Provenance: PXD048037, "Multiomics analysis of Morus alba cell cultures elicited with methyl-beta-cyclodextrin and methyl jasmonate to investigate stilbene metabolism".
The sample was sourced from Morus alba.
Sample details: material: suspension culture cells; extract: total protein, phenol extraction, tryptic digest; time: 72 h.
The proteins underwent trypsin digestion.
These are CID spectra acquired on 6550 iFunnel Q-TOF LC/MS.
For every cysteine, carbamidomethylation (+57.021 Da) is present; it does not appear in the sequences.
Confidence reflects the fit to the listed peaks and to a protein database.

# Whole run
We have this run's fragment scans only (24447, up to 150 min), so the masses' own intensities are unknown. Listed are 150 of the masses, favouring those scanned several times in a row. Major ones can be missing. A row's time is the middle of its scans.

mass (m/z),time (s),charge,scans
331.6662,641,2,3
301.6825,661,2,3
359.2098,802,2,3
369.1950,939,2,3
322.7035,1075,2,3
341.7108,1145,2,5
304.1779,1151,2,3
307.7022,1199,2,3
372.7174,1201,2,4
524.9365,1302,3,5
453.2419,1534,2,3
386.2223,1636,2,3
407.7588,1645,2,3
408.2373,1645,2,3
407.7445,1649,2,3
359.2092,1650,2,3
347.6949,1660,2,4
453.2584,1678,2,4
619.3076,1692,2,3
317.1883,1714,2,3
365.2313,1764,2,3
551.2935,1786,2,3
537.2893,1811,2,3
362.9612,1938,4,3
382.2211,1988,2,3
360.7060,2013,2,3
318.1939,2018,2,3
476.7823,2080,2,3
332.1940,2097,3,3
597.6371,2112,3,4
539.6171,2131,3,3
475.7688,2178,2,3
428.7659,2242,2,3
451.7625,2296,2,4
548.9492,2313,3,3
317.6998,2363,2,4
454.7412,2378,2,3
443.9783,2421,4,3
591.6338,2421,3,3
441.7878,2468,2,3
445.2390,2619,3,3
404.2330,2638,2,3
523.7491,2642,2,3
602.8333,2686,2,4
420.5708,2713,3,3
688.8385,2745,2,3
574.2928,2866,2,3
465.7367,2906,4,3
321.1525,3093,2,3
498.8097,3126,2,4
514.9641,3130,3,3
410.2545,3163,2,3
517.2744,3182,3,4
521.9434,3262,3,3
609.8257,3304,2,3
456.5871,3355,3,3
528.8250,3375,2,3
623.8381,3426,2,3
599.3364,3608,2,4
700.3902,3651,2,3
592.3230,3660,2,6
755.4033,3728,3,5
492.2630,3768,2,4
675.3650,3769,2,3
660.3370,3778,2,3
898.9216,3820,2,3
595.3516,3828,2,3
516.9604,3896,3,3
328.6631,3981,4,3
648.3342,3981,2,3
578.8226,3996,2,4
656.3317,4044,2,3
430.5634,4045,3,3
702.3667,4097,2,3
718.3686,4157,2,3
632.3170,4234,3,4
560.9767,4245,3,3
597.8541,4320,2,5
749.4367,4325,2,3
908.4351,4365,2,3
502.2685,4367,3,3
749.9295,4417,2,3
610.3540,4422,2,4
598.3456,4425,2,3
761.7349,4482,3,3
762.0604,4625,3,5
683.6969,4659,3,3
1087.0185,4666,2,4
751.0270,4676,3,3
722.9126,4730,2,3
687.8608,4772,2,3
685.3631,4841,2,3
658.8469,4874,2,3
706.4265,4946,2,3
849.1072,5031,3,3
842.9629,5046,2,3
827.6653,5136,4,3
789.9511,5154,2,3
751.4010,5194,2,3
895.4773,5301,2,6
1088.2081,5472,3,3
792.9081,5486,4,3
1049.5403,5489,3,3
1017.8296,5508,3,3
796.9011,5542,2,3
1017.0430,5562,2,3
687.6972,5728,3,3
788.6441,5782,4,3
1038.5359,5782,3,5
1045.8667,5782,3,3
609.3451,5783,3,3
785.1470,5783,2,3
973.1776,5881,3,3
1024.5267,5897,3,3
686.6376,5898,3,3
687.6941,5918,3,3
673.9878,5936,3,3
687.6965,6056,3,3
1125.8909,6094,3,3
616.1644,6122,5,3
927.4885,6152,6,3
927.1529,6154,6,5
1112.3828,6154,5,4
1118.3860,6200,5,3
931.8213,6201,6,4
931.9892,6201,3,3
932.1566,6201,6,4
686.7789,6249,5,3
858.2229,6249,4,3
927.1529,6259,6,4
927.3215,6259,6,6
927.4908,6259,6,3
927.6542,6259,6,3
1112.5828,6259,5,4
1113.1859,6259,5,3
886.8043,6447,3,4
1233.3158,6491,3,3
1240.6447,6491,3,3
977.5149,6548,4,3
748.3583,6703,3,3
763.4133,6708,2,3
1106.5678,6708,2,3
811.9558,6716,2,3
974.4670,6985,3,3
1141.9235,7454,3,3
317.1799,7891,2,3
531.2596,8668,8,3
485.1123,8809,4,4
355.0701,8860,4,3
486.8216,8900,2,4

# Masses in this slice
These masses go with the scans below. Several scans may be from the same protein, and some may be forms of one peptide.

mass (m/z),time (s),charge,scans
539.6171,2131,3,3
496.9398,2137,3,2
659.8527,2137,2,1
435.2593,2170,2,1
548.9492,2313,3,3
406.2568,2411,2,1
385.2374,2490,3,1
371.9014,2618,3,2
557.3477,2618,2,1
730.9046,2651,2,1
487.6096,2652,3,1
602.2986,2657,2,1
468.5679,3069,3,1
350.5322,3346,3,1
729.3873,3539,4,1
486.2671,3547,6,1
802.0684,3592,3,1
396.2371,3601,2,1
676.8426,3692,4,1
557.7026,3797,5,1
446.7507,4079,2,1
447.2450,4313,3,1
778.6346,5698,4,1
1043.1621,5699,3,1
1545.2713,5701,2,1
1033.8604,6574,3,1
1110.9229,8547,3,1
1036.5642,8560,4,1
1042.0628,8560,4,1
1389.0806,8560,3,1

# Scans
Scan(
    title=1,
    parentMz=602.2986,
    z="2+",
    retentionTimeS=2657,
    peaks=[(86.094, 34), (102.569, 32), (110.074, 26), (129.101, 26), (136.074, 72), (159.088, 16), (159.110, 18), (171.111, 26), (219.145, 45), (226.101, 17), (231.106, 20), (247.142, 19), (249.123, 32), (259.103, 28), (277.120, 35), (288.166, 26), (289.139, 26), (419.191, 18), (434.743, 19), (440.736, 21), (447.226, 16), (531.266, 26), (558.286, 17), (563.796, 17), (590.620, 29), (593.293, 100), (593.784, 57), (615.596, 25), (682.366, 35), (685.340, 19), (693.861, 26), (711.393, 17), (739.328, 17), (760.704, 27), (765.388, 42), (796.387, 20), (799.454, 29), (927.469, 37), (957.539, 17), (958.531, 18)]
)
Marked peaks: 86.09 -> immonium L/I | 110.07 -> immonium H | 129.10 -> y1-H2O | 249.12 -> a2 | 259.10 -> b2-H2O | 277.12 -> b2 | 447.23 -> y3 | 593.29 -> prec-H2O++ | 593.78 -> prec-NH3++ | 685.34 -> y5 | 739.33 -> b6-H2O | 927.47 -> y7
ID: EFELTHNWK
Confidence in the match: more likely than not, 80%

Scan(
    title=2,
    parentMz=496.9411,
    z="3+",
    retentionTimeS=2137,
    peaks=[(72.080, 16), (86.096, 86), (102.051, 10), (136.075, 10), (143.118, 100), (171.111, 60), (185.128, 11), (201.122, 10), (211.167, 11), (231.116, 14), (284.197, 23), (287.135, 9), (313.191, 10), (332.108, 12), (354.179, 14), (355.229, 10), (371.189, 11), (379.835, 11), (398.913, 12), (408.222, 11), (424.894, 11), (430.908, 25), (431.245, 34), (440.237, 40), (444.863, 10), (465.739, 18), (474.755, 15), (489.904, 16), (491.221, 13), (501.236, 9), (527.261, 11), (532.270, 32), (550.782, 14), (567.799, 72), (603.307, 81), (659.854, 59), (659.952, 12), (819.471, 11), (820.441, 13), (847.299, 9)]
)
Marked peaks: 86.10 -> immonium L/I | 143.12 -> a2 | 171.11 -> b2 | 185.13 -> internal LA | 284.20 -> b3 | 332.11 -> internal DES | 355.23 -> b4 | 371.19 -> internal LAAD | 440.24 -> y13+++ | 474.76 -> y9++ | 532.27 -> y10++ | 567.80 -> y11++ | 603.31 -> y12++ | 659.85 -> y13++ | 819.47 -> y8
ID: GILAADESTGTIGKR
Confidence in the match: highly likely, 90%

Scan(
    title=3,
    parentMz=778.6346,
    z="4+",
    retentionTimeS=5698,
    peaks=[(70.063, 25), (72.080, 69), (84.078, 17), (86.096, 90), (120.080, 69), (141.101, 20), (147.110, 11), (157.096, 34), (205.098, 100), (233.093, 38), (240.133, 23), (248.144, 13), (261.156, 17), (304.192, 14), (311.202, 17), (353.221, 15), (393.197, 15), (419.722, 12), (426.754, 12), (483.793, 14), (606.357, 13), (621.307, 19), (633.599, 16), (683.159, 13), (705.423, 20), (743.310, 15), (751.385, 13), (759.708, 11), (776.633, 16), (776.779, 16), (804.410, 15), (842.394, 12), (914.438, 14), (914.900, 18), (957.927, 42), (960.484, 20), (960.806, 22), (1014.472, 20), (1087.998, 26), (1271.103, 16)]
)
Marked peaks: 70.06 -> immonium P | 72.08 -> immonium V | 86.10 -> immonium L/I | 120.08 -> immonium F | 147.11 -> y1 | 205.10 -> a2 | 233.09 -> b2 | 240.13 -> internal PAA | 261.16 -> y2 | 804.41 -> y7 | 957.93 -> y18++ | 1014.47 -> y19++ | 1088.00 -> y20++ | 1271.10 -> y24++
ID: TMPAAVPAVVFLSGGQSEEEATLNLNAMNK + a sodium ion in place of a proton (+21.982 Da) (site open)
Confidence in the match: about even, 40%

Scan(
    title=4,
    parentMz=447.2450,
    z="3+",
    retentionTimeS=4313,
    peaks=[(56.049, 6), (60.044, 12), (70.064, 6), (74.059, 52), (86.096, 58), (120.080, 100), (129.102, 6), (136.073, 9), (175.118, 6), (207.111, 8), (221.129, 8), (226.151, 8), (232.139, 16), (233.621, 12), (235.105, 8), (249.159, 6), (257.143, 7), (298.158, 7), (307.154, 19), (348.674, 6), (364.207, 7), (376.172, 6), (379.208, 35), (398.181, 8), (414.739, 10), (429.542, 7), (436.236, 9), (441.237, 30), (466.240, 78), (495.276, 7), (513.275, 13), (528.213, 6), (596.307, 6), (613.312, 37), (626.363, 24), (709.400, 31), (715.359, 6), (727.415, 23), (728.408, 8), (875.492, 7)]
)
Marked peaks: 60.04 -> immonium S | 70.06 -> immonium P | 74.06 -> immonium T | 86.10 -> immonium L/I | 120.08 -> immonium F | 175.12 -> y1 | 207.11 -> internal FS-CO | 226.15 -> b2 | 232.14 -> y2 | 233.62 -> y4++ | 235.11 -> internal FS | 257.14 -> b4++ | 298.16 -> y5-H2O++ | 307.15 -> y5++ | 348.67 -> y6-H2O++ | 364.21 -> b6++ | 379.21 -> y3 | 441.24 -> prec-H2O+++ | 466.24 -> y4 | 495.28 -> b4-H2O | 513.28 -> b4 | 613.31 -> y5 | 626.36 -> b5 | 709.40 -> b6-H2O | 727.42 -> b6
ID: KPWTLTFSFGR
Confidence in the match: almost certain, 99%

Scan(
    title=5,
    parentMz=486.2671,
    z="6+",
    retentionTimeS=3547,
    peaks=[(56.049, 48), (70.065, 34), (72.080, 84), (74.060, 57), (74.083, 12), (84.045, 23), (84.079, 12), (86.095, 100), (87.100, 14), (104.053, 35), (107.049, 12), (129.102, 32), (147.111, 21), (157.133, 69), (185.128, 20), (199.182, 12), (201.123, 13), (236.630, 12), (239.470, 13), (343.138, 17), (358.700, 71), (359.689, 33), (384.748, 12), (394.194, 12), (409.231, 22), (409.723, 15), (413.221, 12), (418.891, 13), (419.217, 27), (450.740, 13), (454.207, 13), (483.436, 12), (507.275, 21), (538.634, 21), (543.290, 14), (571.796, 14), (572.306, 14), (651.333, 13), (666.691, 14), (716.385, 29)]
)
Marked peaks: 70.07 -> immonium P | 72.08 -> immonium V | 74.06 -> y1++ | 84.05 -> immonium E-H2O | 84.08 -> immonium K-NH3 | 86.10 -> immonium L/I | 87.10 -> immonium L/I iso1 | 104.05 -> immonium M | 129.10 -> y1-H2O | 147.11 -> y1 | 157.13 -> a2 | 185.13 -> b2 | 201.12 -> internal VT | 239.47 -> y7+++ | 358.70 -> y7++ | 394.19 -> b7++ | 409.23 -> y8++ | 450.74 -> b8++ | 483.44 -> prec-NH3^6 | 507.28 -> b9++ | 571.80 -> b10++ | 572.31 -> y11-H2O++ | 716.39 -> y7
ID: ALNDHHVLLEGTLLKPNMVTPGSEAKK
Confidence in the match: highly likely, 90%

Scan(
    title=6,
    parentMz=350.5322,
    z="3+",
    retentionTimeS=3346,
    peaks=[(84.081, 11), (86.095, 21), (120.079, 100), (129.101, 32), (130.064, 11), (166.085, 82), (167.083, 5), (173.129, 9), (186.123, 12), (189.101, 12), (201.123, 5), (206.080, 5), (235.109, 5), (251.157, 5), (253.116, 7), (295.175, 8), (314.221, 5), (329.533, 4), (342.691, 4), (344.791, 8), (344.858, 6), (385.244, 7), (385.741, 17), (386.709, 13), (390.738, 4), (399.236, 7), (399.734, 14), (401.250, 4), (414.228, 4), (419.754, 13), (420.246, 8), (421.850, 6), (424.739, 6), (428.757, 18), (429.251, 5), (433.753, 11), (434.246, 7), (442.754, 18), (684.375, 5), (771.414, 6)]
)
Marked peaks: 84.08 -> immonium K-NH3 | 86.10 -> immonium L/I | 120.08 -> immonium F | 166.09 -> y1 | 173.13 -> internal SL-CO | 186.12 -> b2 | 201.12 -> internal SL | 235.11 -> y2-H2O | 253.12 -> y2 | 314.22 -> b3 | 342.69 -> b6++ | 344.86 -> prec-NH3+++ | 399.24 -> b7++ | 433.75 -> b8-H2O++ | 434.25 -> b8-NH3++ | 442.75 -> b8++ | 684.38 -> b6
ID: GKKPWSLSF
Confidence in the match: highly likely, 95%

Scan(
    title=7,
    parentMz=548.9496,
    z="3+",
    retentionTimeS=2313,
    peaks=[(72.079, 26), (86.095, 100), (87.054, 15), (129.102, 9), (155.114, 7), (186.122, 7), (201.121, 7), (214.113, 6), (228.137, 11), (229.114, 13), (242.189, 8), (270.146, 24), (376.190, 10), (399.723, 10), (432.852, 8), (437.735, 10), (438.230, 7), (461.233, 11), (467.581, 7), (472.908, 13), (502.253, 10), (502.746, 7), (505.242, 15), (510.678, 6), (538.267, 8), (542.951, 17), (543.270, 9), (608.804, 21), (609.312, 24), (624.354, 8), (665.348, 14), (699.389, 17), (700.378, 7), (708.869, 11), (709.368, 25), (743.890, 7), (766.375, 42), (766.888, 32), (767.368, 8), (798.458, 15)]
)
Marked peaks: 72.08 -> immonium V | 86.10 -> immonium L/I | 376.19 -> y3 | 399.72 -> b7++ | 505.24 -> y4 | 542.95 -> prec-H2O+++ | 543.27 -> prec-NH3+++ | 699.39 -> b6 | 798.46 -> b7
ID: [+27.9949]-RLSSINVENVESNR
Confidence in the match: less likely, 10%
Competing matches: RLS[+27.9949]SINVENVESNR - less likely, 5%; RLSS[+27.9949]INVENVESNR - less likely, 5%
Same sequence; the site is what is uncertain.

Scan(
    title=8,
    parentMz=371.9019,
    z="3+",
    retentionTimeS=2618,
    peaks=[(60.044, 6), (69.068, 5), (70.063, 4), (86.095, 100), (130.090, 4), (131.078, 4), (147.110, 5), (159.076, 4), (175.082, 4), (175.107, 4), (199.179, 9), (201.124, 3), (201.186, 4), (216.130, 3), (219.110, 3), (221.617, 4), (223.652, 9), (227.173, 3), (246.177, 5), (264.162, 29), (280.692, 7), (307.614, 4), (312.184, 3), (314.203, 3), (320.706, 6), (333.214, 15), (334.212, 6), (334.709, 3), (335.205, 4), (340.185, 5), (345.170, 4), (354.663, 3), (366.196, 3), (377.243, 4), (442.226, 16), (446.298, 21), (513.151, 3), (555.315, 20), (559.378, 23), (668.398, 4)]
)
Marked peaks: 60.04 -> a1 | 70.06 -> immonium P | 86.10 -> immonium L/I | 199.18 -> internal IL-CO | 201.12 -> internal LS | 216.13 -> b2 | 221.62 -> b4++ | 223.65 -> y4++ | 227.17 -> internal IL | 246.18 -> y2 | 333.21 -> y3 | 334.71 -> b6++ | 340.19 -> internal EPI | 345.17 -> b3 | 442.23 -> b4 | 446.30 -> y4 | 555.32 -> b5 | 559.38 -> y5 | 668.40 -> b6
ID: SKEPILLSVK
Confidence in the match: almost certain, 99%

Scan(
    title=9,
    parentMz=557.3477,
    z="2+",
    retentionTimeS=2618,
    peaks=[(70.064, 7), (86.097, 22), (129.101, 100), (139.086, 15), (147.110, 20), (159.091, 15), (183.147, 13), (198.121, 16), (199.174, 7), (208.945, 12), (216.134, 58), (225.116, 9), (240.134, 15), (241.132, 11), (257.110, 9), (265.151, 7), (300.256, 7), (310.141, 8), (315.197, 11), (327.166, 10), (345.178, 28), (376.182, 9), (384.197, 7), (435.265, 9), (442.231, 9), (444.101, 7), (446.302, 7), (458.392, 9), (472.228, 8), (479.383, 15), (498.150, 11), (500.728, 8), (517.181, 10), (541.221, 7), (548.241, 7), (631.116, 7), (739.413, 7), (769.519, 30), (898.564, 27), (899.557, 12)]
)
Same neutral mass as scan 8, at another charge and at about the same time. Recurring here: that scan's b2, b3, b4 and y4.
Marked peaks: 70.06 -> immonium P | 86.10 -> immonium L/I | 147.11 -> y1 | 198.12 -> b2-H2O | 216.13 -> b2 | 327.17 -> b3-H2O | 345.18 -> b3 | 442.23 -> b4 | 446.30 -> y4 | 769.52 -> y7 | 898.56 -> y8
ID: SKEPILLSVK
Confidence in the match: almost certain, 99%

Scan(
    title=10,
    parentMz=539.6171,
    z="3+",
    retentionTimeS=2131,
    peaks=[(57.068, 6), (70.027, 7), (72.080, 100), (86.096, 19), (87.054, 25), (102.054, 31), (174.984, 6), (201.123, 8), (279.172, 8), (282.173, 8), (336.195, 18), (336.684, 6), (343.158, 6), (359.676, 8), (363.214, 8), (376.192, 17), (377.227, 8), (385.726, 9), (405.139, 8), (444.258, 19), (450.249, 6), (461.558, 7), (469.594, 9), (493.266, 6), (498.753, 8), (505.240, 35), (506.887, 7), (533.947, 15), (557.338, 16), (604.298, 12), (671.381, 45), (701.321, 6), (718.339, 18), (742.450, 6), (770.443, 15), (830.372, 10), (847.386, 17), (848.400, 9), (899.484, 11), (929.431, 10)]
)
Marked peaks: 72.08 -> immonium V | 86.10 -> immonium L/I | 87.05 -> immonium N | 102.05 -> immonium E | 201.12 -> internal LS | 279.17 -> b5++ | 336.20 -> b6++ | 343.16 -> internal NVE | 359.68 -> y6++ | 376.19 -> y3 | 385.73 -> b7++ | 444.26 -> b4 | 450.25 -> b8++ | 498.75 -> b9-NH3++ | 505.24 -> y4 | 533.95 -> prec-NH3+++ | 557.34 -> b5 | 604.30 -> y5 | 671.38 -> b6 | 701.32 -> y6-NH3 | 718.34 -> y6 | 742.45 -> a7 | 770.44 -> b7 | 830.37 -> y7-NH3 | 847.39 -> y7 | 899.48 -> b8 | 929.43 -> y8-NH3
ID: RLSSINVENVESNR
Confidence in the match: almost certain, 99%

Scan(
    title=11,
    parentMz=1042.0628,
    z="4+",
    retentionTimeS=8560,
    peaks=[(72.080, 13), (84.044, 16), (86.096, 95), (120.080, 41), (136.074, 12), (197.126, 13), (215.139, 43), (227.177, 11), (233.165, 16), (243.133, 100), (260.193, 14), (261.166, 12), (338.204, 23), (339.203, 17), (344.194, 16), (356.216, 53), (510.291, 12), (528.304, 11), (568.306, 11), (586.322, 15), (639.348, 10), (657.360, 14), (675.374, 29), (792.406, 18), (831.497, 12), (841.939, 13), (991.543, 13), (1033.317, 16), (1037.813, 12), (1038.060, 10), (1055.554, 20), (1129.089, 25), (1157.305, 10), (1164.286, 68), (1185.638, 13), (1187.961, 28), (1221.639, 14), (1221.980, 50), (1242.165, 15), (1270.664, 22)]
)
Marked peaks: no ion series assigned
ID: unassigned

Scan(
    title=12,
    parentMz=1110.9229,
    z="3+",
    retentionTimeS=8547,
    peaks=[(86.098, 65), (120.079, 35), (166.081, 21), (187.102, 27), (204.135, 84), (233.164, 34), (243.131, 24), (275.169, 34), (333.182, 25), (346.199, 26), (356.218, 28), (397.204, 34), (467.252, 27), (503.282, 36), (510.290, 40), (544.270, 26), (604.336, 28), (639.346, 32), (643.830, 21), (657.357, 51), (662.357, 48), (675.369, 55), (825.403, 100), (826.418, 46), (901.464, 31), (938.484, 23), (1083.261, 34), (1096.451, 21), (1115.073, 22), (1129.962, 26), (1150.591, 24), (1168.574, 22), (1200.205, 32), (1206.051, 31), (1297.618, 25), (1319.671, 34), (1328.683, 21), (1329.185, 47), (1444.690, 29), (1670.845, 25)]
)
Marked peaks: 86.10 -> immonium L/I | 120.08 -> immonium F | 204.14 -> y2 | 243.13 -> b2 | 275.17 -> y3 | 356.22 -> b3 | 503.28 -> b4 | 604.34 -> b5 | 657.36 -> b6-H2O | 675.37 -> b6 | 825.40 -> y8 | 938.48 -> y9 | 1150.59 -> y21-H2O++ | 1168.57 -> y11 | 1297.62 -> y12 | 1319.67 -> y25-H2O++ | 1328.68 -> y25++ | 1329.19 -> y25++ iso1 | 1444.69 -> y13 | 1670.85 -> y15
ID: ELLFTAPGALQYLSGVILFEETLYQSTAAGK
Confidence in the match: highly likely, 90%

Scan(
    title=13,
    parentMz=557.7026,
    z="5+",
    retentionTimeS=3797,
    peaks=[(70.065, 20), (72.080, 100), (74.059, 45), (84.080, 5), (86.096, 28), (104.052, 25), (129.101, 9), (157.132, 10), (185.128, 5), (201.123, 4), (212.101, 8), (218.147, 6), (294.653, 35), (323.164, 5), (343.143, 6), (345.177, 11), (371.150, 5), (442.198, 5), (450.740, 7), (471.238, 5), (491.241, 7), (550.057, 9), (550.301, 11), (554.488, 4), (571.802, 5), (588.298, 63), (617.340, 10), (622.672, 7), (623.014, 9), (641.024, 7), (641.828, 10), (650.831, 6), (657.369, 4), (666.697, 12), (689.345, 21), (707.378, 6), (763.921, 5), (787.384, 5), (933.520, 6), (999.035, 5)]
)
Relative to scan 5, the neutral mass is about 128.08 Da lighter. Shared peaks include scan 5's b2, b8++, b10++ and y1++. Moved by the same mass, divided by the ion's charge: scan 5's y7 to 588.30 (y6 here), y7++ to 294.65 (y6++ here).
Marked peaks: 70.07 -> immonium P | 72.08 -> immonium V | 74.06 -> y1++ | 84.08 -> immonium K-NH3 | 86.10 -> immonium L/I | 104.05 -> immonium M | 129.10 -> y1-H2O | 157.13 -> a2 | 185.13 -> b2 | 201.12 -> y2-NH3 | 212.10 -> internal PN | 218.15 -> y2 | 294.65 -> y6++ | 343.14 -> internal PNM | 345.18 -> y7++ | 450.74 -> b8++ | 471.24 -> internal KPNM | 491.24 -> y5 | 571.80 -> b10++ | 588.30 -> y6 | 622.67 -> b17+++ | 641.83 -> b12-H2O++ | 650.83 -> b12++ | 666.70 -> y19+++ | 689.35 -> y7 | 707.38 -> b13++ | 763.92 -> b14++ | 787.38 -> b7 | 933.52 -> b17++ | 999.04 -> b18++
ID: ALNDHHVLLEGTLLKPNMVTPGSEAK
Confidence in the match: almost certain, 99%

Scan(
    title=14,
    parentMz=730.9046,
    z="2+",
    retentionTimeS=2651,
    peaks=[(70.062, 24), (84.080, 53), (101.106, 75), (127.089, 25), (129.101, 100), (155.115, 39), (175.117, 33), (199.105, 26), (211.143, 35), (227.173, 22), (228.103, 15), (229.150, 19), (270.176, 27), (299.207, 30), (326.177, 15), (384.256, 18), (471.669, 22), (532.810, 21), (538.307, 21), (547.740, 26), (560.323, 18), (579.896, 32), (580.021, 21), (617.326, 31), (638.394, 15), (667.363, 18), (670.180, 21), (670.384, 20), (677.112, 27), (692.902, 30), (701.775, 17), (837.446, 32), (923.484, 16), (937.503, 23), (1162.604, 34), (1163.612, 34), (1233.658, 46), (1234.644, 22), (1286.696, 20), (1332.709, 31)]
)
Marked peaks: 70.06 -> immonium P | 84.08 -> immonium K-NH3 | 101.11 -> a1 | 175.12 -> y1 | 211.14 -> b2-NH3 | 299.21 -> b3 | 538.31 -> y4 | 617.33 -> y11++ | 837.45 -> y7 | 1162.60 -> y10 | 1163.61 -> y10 iso1 | 1233.66 -> y11 | 1286.70 -> b12 | 1332.71 -> y12
ID: KVAPEVVAEYTVR
Confidence in the match: highly likely, 90%

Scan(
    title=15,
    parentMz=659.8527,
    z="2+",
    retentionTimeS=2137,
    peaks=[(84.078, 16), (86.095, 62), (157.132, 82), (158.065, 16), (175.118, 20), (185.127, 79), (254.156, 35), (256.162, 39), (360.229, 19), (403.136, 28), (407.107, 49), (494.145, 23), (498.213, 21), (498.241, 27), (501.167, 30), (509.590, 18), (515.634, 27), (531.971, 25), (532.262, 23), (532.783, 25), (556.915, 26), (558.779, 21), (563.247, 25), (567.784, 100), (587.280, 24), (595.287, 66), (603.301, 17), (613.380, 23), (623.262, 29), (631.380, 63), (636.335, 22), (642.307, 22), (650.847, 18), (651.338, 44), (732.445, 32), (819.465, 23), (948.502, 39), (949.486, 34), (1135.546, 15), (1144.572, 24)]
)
Relative to scan 2, this peptide measures about 170.11 Da lighter. Shared peaks include scan 2's y8, y10++ and y12++.
Marked peaks: 86.10 -> immonium L/I | 157.13 -> a2 | 175.12 -> y1 | 185.13 -> b2 | 256.16 -> b3 | 360.23 -> y3 | 532.26 -> y10++ | 558.78 -> y11-H2O++ | 567.78 -> y11++ | 603.30 -> y12++ | 613.38 -> y6-H2O | 631.38 -> y6 | 650.85 -> prec-H2O++ | 651.34 -> prec-NH3++ | 819.47 -> y8 | 948.50 -> y9 | 1144.57 -> b12
ID: LAADESTGTIGKR
Confidence in the match: almost certain, 99%

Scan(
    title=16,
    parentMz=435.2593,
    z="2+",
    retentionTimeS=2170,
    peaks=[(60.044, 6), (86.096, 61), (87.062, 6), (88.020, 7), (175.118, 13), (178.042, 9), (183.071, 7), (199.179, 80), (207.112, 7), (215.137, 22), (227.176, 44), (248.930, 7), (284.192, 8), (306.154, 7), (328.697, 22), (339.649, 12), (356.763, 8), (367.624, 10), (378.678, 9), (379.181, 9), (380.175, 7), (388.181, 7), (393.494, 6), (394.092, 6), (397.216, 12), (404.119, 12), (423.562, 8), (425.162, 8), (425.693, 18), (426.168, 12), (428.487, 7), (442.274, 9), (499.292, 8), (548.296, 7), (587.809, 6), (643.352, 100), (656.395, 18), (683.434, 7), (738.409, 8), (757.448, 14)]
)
Marked peaks: 60.04 -> immonium S | 86.10 -> immonium L/I | 175.12 -> y1 | 199.18 -> a2 | 227.18 -> b2 | 284.19 -> b3 | 442.27 -> y4 | 499.29 -> y5 | 643.35 -> y7 | 738.41 -> y8-H2O
ID: ILGSGPLGR
Confidence in the match: highly likely, 90%

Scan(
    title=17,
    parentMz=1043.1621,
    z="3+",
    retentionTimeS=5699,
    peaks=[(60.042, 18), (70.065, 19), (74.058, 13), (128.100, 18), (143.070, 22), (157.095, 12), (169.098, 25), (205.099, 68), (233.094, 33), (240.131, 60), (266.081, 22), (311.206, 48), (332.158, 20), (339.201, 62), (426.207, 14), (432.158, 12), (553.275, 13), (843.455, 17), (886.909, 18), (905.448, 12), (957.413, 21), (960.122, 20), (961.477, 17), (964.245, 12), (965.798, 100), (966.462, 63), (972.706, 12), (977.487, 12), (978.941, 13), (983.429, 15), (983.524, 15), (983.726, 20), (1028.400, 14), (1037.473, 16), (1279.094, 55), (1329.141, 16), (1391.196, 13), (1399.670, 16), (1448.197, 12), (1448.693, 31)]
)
Marked peaks: no ion series assigned
ID: no peptide assigned

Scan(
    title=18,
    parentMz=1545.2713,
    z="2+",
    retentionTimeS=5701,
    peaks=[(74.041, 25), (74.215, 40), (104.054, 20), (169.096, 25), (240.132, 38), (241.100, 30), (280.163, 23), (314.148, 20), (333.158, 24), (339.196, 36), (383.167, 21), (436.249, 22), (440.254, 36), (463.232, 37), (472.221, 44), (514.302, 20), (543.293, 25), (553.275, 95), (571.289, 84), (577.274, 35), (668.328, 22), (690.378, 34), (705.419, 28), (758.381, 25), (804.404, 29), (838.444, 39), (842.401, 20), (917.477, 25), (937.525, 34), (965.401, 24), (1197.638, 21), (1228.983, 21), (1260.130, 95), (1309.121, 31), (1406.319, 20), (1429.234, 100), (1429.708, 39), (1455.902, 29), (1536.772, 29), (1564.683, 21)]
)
Marked peaks: 104.05 -> immonium M | 169.10 -> internal PA | 240.13 -> internal PAA | 463.23 -> y4 | 472.22 -> b5 | 514.30 -> internal PAVVF | 543.29 -> a6 | 553.28 -> b6-H2O | 571.29 -> b6 | 577.27 -> y5 | 804.40 -> y7 | 838.44 -> b9 | 917.48 -> y8 | 937.53 -> b10 | 1260.13 -> y24++ | 1429.23 -> y28++ | 1536.77 -> prec-NH3++
ID: TMPAAVPAVVFLSGGQSEEEATLNLNAMNK
Confidence in the match: highly likely, 90%

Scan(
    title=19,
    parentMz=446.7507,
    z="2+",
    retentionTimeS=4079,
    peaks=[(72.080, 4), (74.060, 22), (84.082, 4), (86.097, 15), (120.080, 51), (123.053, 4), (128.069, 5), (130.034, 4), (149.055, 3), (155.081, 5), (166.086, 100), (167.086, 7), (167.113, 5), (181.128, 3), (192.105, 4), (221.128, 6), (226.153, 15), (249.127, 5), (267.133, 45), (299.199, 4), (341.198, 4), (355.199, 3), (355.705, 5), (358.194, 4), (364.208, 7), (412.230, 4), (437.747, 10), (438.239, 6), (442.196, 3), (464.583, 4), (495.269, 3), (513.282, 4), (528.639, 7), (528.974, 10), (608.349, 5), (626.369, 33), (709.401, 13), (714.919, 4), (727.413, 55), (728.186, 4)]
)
Against scan 4, the neutral mass is about 447.23 Da lighter. Recurring here: scan 4's b2, b4, b5, b6 and b6++. Shifted by that mass: that scan's y5 to 166.09 (y1 here).
Marked peaks: 74.06 -> immonium T | 84.08 -> immonium K-NH3 | 86.10 -> immonium L/I | 120.08 -> immonium F | 166.09 -> y1 | 226.15 -> b2 | 249.13 -> y2-H2O | 267.13 -> y2 | 355.20 -> b6-H2O++ | 364.21 -> b6++ | 412.23 -> b3 | 437.75 -> prec-H2O++ | 438.24 -> prec-NH3++ | 495.27 -> b4-H2O | 513.28 -> b4 | 608.35 -> b5-H2O | 626.37 -> b5 | 709.40 -> b6-H2O | 727.41 -> b6
ID: KPWTLTF
Confidence in the match: highly likely, 90%

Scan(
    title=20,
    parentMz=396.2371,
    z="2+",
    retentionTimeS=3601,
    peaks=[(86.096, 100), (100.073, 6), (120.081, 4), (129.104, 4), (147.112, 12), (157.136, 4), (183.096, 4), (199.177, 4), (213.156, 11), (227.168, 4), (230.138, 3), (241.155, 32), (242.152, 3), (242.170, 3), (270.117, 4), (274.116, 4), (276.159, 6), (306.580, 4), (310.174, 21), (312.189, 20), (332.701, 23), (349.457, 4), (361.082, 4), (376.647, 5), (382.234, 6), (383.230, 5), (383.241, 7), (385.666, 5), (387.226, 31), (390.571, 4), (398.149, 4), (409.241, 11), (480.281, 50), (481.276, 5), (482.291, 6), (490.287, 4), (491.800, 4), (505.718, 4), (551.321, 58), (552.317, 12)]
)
Marked peaks: 86.10 -> immonium L/I | 100.07 -> a1 | 147.11 -> y1 | 213.16 -> a2 | 241.16 -> b2 | 276.16 -> y5++ | 310.17 -> y2 | 312.19 -> b3 | 332.70 -> y6++ | 383.23 -> b4 | 387.23 -> prec-H2O++ | 409.24 -> y3 | 480.28 -> y4 | 482.29 -> b5 | 551.32 -> y5
ID: [+27.9949]-VLAAVYK
Confidence in the match: highly likely, 85%

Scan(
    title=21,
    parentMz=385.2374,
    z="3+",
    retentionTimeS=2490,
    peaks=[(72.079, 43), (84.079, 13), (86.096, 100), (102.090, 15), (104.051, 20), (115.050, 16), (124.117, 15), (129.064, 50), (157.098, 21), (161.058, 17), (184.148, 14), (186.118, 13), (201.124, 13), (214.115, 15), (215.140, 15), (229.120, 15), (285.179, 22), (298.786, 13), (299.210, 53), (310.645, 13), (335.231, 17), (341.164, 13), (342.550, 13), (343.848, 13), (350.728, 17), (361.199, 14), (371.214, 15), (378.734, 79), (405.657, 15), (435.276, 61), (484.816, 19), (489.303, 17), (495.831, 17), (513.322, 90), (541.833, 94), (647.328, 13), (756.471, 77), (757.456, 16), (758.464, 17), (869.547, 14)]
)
Marked peaks: 72.08 -> immonium V | 86.10 -> immonium L/I | 115.05 -> internal GG | 129.06 -> b2 | 157.10 -> internal GV | 299.21 -> internal GIK | 342.55 -> y10+++ | 378.73 -> y7++ | 435.28 -> y8++ | 484.82 -> y9++ | 489.30 -> y4 | 513.32 -> y10++ | 541.83 -> y11++ | 869.55 -> y8
ID: AGGVLPGIKVDK
Confidence in the match: almost certain, 99%

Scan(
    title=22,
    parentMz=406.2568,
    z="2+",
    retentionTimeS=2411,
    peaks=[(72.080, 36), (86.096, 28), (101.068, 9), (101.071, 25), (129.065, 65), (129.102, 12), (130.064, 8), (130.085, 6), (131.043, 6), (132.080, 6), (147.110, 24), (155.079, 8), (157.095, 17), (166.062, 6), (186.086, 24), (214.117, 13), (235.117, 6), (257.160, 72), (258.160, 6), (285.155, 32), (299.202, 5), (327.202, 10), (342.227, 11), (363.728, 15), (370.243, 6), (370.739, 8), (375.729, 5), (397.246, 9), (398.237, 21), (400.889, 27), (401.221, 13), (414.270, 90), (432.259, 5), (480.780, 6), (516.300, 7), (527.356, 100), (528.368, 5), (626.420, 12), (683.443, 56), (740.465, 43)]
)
Relative to scan 21, the neutral mass is about 342.19 Da lighter. Recurring here: that scan's b2. Moved by the same mass, divided by the ion's charge: scan 21's y4 to 147.11 (y1 here), y8 to 527.36 (y5 here), y10++ to 342.23 (y7++ here), y11++ to 370.74 (y8++ here).
Marked peaks: 72.08 -> immonium V | 86.10 -> immonium L/I | 101.07 -> a2 | 129.07 -> b2 | 129.10 -> y1-H2O | 130.09 -> y1-NH3 | 147.11 -> y1 | 155.08 -> internal PG | 157.10 -> internal GV | 186.09 -> b3 | 214.12 -> internal GGV | 257.16 -> a4 | 285.16 -> b4 | 327.20 -> internal GGVL | 342.23 -> y7++ | 370.24 -> a5 | 370.74 -> y8++ | 397.25 -> prec-H2O++ | 398.24 -> b5 | 414.27 -> y4 | 527.36 -> y5 | 626.42 -> y6 | 683.44 -> y7 | 740.47 -> y8
ID: AGGVLPGIK
Confidence in the match: almost certain, 99%

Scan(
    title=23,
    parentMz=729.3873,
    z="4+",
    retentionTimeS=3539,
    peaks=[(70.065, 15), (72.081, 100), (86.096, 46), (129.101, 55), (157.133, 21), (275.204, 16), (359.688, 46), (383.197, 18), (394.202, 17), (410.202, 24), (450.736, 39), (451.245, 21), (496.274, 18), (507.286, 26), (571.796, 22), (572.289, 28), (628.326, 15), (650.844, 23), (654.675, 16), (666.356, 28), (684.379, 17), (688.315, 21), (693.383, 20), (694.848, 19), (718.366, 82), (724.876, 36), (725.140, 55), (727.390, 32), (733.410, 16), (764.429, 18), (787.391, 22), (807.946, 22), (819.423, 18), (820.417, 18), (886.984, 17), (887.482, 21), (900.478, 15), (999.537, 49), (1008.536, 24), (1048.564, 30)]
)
Marked peaks: 70.07 -> immonium P | 72.08 -> immonium V | 86.10 -> immonium L/I | 129.10 -> y1-H2O | 157.13 -> a2 | 275.20 -> y2 | 359.69 -> y7++ | 394.20 -> b7++ | 450.74 -> b8++ | 507.29 -> b9++ | 571.80 -> b10++ | 650.84 -> b12++ | 666.36 -> b18+++ | 688.32 -> b6 | 718.37 -> y7 | 724.88 -> prec-H2O++++ | 725.14 -> prec-NH3++++ | 787.39 -> b7 | 807.95 -> y15++ | 819.42 -> y8 | 886.98 -> y17++ | 887.48 -> y17++ iso1 | 900.48 -> b8 | 999.54 -> y19-NH3++ | 1048.56 -> b19++
ID: ALNDHHVLLEGTLLKPNMVTPGSDSKK
Confidence in the match: highly likely, 90%

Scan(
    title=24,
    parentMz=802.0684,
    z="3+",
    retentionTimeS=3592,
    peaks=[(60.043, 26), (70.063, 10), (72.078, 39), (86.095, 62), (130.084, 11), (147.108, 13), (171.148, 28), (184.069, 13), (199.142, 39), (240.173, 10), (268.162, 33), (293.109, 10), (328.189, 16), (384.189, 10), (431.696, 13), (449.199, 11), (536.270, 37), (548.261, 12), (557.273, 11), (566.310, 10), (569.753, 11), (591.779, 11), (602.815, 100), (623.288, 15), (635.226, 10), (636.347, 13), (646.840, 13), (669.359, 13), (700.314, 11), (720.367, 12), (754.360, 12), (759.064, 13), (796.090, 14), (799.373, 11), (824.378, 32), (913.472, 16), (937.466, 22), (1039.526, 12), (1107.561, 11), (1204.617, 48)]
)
Marked peaks: 60.04 -> immonium S | 70.06 -> immonium P | 72.08 -> immonium V | 86.10 -> immonium L/I | 130.08 -> y1-NH3 | 171.15 -> a2 | 199.14 -> b2 | 328.19 -> b3 | 536.27 -> y4 | 602.82 -> y11++ | 799.37 -> b7 | 824.38 -> y7 | 937.47 -> y8 | 1107.56 -> y10 | 1204.62 -> y11
ID: VVEVNEELNSSPGLINSSPYEK
Confidence in the match: highly likely, 90%

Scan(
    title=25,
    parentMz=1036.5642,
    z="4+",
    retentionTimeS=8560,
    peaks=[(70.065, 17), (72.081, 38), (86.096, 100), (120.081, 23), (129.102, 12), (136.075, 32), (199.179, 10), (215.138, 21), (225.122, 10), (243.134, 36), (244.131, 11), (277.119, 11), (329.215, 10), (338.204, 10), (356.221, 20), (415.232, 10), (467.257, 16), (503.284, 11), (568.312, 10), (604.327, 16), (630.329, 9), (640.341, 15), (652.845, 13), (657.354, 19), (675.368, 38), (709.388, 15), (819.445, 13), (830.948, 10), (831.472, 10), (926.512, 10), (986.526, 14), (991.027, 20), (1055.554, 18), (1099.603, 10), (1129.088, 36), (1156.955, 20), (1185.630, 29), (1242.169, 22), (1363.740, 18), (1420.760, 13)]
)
Relative to scan 12, the neutral mass is about 812.48 Da heavier. The peaks in common include scan 12's b2, b4, b5 and b6.
Marked peaks: 70.07 -> immonium P | 72.08 -> immonium V | 86.10 -> immonium L/I | 120.08 -> immonium F | 129.10 -> y1-H2O | 136.08 -> immonium Y | 215.14 -> a2 | 225.12 -> b2-H2O | 243.13 -> b2 | 244.13 -> internal SGV | 277.12 -> internal FE | 338.20 -> b3-H2O | 467.26 -> internal PGALQ | 503.28 -> b4 | 604.33 -> b5 | 657.35 -> b6-H2O | 675.37 -> b6 | 819.45 -> y15++ | 926.51 -> y17++ | 991.03 -> y18++ | 1055.55 -> y19++ | 1129.09 -> y20++ | 1156.96 -> y32+++ | 1185.63 -> y21++ | 1242.17 -> y22++ | 1363.74 -> y25++
ID: ELLFTAPGALQYLSGVILFEETLYQSTAAGKPFVEVLK
Confidence in the match: highly likely, 90%

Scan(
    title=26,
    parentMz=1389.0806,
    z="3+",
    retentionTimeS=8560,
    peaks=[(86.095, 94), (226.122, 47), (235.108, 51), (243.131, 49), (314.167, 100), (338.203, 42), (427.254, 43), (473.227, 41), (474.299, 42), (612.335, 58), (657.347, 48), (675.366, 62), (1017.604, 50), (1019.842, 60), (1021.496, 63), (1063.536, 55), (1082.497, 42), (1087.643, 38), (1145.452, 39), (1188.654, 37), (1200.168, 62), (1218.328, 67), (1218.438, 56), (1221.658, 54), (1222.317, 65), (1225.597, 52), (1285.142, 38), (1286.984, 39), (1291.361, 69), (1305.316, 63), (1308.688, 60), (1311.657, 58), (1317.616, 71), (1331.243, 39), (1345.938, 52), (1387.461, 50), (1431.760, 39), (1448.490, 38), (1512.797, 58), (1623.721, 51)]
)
Marked peaks: 86.10 -> immonium L/I | 243.13 -> b2 | 338.20 -> b3-H2O | 675.37 -> b6 | 1087.64 -> y10 | 1512.80 -> y27++
ID: ELLFTAPGALQYLSGVILFEETLYQSTAAGKPFVEVLK + a sodium ion in place of a proton (+21.982 Da) (site open)
Confidence in the match: less likely, 35%

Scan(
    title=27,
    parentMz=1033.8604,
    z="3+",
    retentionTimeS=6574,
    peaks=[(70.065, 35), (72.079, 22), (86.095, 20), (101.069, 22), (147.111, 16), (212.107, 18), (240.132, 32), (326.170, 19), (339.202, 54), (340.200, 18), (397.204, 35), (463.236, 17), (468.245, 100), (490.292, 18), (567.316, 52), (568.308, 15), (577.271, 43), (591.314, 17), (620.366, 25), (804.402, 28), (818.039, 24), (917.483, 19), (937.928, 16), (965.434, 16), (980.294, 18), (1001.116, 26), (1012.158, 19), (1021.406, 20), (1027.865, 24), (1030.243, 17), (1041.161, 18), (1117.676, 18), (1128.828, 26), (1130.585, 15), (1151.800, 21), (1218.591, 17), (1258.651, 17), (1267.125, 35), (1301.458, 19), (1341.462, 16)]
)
Marked peaks: 70.07 -> immonium P | 72.08 -> immonium V | 86.10 -> immonium L/I | 101.07 -> immonium Q | 147.11 -> y1 | 240.13 -> internal PAA | 326.17 -> b3 | 339.20 -> internal VPAA | 397.20 -> b4 | 463.24 -> y4 | 468.25 -> b5 | 567.32 -> b6 | 577.27 -> y5 | 804.40 -> y7 | 917.48 -> y8 | 937.93 -> y18-H2O++ | 1027.87 -> prec-H2O+++ | 1218.59 -> y11 | 1267.13 -> y24++
ID: [+27.9949]-TVPAAVPAIVFLSGGQSEEEATLNLNAMNK
Confidence in the match: about even, 40%

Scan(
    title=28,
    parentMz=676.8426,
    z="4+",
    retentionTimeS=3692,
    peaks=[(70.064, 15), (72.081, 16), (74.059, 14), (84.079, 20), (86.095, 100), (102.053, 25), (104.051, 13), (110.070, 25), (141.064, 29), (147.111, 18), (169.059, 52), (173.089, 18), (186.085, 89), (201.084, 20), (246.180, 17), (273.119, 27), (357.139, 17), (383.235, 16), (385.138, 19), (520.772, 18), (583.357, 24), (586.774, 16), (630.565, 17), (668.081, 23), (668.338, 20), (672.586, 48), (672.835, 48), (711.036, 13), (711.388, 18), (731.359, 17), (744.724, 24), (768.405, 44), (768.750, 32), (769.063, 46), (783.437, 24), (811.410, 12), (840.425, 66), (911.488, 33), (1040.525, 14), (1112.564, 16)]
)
Marked peaks: 72.08 -> immonium V | 74.06 -> y1++ | 86.10 -> immonium L/I | 110.07 -> immonium H | 147.11 -> y1 | 169.06 -> b2-NH3 | 186.09 -> b2 | 201.08 -> internal EA | 246.18 -> y2 | 273.12 -> b3 | 383.24 -> y3 | 385.14 -> b4-NH3 | 520.77 -> y10++ | 583.36 -> y5 | 630.57 -> y25++++ | 672.59 -> prec-NH3++++ | 672.84 -> prec-NH3++++ iso1 | 711.04 -> y21+++ | 744.72 -> y22+++ | 768.41 -> y23+++ | 783.44 -> y7 | 811.41 -> y24+++ | 840.43 -> y25+++ | 911.49 -> y9 | 1040.53 -> y10
ID: ANSEATLGTYKGDATLAEGAAESLHVK
Confidence in the match: highly likely, 90%

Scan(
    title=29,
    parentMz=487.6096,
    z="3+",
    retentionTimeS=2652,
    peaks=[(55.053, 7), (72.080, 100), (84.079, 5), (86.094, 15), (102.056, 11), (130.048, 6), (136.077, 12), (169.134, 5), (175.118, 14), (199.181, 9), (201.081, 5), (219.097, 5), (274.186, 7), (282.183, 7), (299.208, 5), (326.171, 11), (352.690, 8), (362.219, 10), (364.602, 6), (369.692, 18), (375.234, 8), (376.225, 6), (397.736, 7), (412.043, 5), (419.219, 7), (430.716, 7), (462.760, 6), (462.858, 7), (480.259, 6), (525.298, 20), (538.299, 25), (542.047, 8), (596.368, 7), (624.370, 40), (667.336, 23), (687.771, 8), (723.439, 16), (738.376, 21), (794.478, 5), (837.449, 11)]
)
The same neutral mass as scan 14, in a different charge state and at about the same time. Recurring here: that scan's b3, y1, y4 and y7.
Marked peaks: 72.08 -> immonium V | 102.06 -> immonium E | 136.08 -> immonium Y | 175.12 -> y1 | 274.19 -> y2 | 282.18 -> b3-NH3 | 299.21 -> b3 | 326.17 -> internal PEV | 362.22 -> b7++ | 369.69 -> y6++ | 375.23 -> y3 | 397.74 -> b8++ | 419.22 -> y7++ | 525.30 -> b5 | 538.30 -> y4 | 624.37 -> b6 | 667.34 -> y5 | 723.44 -> b7 | 738.38 -> y6 | 794.48 -> b8 | 837.45 -> y7
ID: KVAPEVVAEYTVR
Confidence in the match: almost certain, 99%

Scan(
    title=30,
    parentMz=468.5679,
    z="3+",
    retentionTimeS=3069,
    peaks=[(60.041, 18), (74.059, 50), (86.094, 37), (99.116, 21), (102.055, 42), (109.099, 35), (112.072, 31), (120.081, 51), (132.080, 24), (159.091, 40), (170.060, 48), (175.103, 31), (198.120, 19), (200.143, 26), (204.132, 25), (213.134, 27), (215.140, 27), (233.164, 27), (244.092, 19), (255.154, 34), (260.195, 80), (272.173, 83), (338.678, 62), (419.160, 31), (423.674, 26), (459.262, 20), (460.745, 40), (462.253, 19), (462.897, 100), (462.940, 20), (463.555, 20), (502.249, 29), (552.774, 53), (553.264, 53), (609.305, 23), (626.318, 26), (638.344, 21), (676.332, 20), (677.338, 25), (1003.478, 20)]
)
Marked peaks: 74.06 -> y1++ | 86.09 -> immonium L/I | 102.06 -> immonium E | 120.08 -> immonium F | 159.09 -> immonium W | 260.20 -> y2 | 272.17 -> a2 | 462.90 -> prec-NH3+++ | 502.25 -> y9++ | 552.77 -> y10++ | 609.31 -> y11++ | 626.32 -> y6 | 1003.48 -> y9
ID: WITTEFGGHDIK
Confidence in the match: almost certain, 98%

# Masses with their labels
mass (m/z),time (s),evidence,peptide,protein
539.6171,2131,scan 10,RLSSINVENVESNR,Fructose-bisphosphate aldolase (W9R450)
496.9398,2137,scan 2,GILAADESTGTIGKR,Fructose-bisphosphate aldolase (W9R450)
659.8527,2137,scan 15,LAADESTGTIGKR,Fructose-bisphosphate aldolase (W9R450)
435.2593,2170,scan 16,ILGSGPLGR,Dihydrolipoamide acetyltransferase component of pyruvate dehydrogenase complex (W9R816)
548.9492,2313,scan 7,[+27.9949]-RLSSINVENVESNR (only a guess),"Fructose-bisphosphate aldolase (W9R450), if the peptide is right"
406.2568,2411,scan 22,AGGVLPGIK,Fructose-bisphosphate aldolase (W9R450)
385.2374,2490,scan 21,AGGVLPGIKVDK,Fructose-bisphosphate aldolase (W9R450)
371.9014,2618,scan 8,SKEPILLSVK,Histone deacetylase HDT1 (W9R3F0)
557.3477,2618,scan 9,SKEPILLSVK,Histone deacetylase HDT1 (W9R3F0)
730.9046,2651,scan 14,KVAPEVVAEYTVR,a variant or close relative of Fructose-bisphosphate aldolase (W9R450)
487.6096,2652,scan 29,KVAPEVVAEYTVR,a variant or close relative of Fructose-bisphosphate aldolase (W9R450)
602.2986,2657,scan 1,EFELTHNWK (uncertain),"Histone deacetylase HDT1 (W9R3F0), if the peptide is right"
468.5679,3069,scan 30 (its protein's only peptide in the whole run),WITTEFGGHDIK,Lysosomal Pro-X carboxypeptidase (W9R9T8) (rests on one peptide)
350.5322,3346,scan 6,GKKPWSLSF,Fructose-bisphosphate aldolase (W9R450)
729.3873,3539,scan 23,ALNDHHVLLEGTLLKPNMVTPGSDSKK,a variant or close relative of Fructose-bisphosphate aldolase (W9R450)
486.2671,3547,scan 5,ALNDHHVLLEGTLLKPNMVTPGSEAKK,Fructose-bisphosphate aldolase (W9R450)
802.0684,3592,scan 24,VVEVNEELNSSPGLINSSPYEK,Glycine cleavage system H protein (W9RF35)
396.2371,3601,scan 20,[+27.9949]-VLAAVYK,Fructose-bisphosphate aldolase (W9R450)
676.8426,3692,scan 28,ANSEATLGTYKGDATLAEGAAESLHVK,Fructose-bisphosphate aldolase (W9R450)
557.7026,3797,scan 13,ALNDHHVLLEGTLLKPNMVTPGSEAK,Fructose-bisphosphate aldolase (W9R450)
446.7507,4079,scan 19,KPWTLTF,a variant or close relative of Fructose-bisphosphate aldolase (W9R450)
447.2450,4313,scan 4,KPWTLTFSFGR,a variant or close relative of Fructose-bisphosphate aldolase (W9R450)
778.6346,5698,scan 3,"TMPAAVPAVVFLSGGQSEEEATLNLNAMNK and a sodium ion in place of a proton (+21.982 Da), position not fixed by the fragments (only a guess)","a variant or close relative of Fructose-bisphosphate aldolase (W9R450), if the peptide is right"
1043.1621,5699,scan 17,unlabelled,-
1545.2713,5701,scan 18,TMPAAVPAVVFLSGGQSEEEATLNLNAMNK,a variant or close relative of Fructose-bisphosphate aldolase (W9R450)
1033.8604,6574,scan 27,[+27.9949]-TVPAAVPAIVFLSGGQSEEEATLNLNAMNK (only a guess),"Fructose-bisphosphate aldolase (W9R450), if the peptide is right"
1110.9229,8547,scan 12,ELLFTAPGALQYLSGVILFEETLYQSTAAGK,a variant or close relative of Fructose-bisphosphate aldolase (W9R450)
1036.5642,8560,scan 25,ELLFTAPGALQYLSGVILFEETLYQSTAAGKPFVEVLK,a variant or close relative of Fructose-bisphosphate aldolase (W9R450)
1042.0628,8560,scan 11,unlabelled,-
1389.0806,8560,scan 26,ELLFTAPGALQYLSGVILFEETLYQSTAAGKPFVEVLK with a sodium ion in place of a proton (+21.982 Da) (unlocalised) (only a guess),"a variant or close relative of Fructose-bisphosphate aldolase (W9R450), if the peptide is right"

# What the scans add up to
- Scans 2, 4, 5, 6, 10, 12, 13, 14, 15, 18, 19, 20, 21, 22, 23, 25, 28 and 29: 17 peptides of Fructose-bisphosphate aldolase (L484_013807, W9R450, Morus notabilis) or of its close relatives. Scans 3, 7, 26 and 27 may belong here too.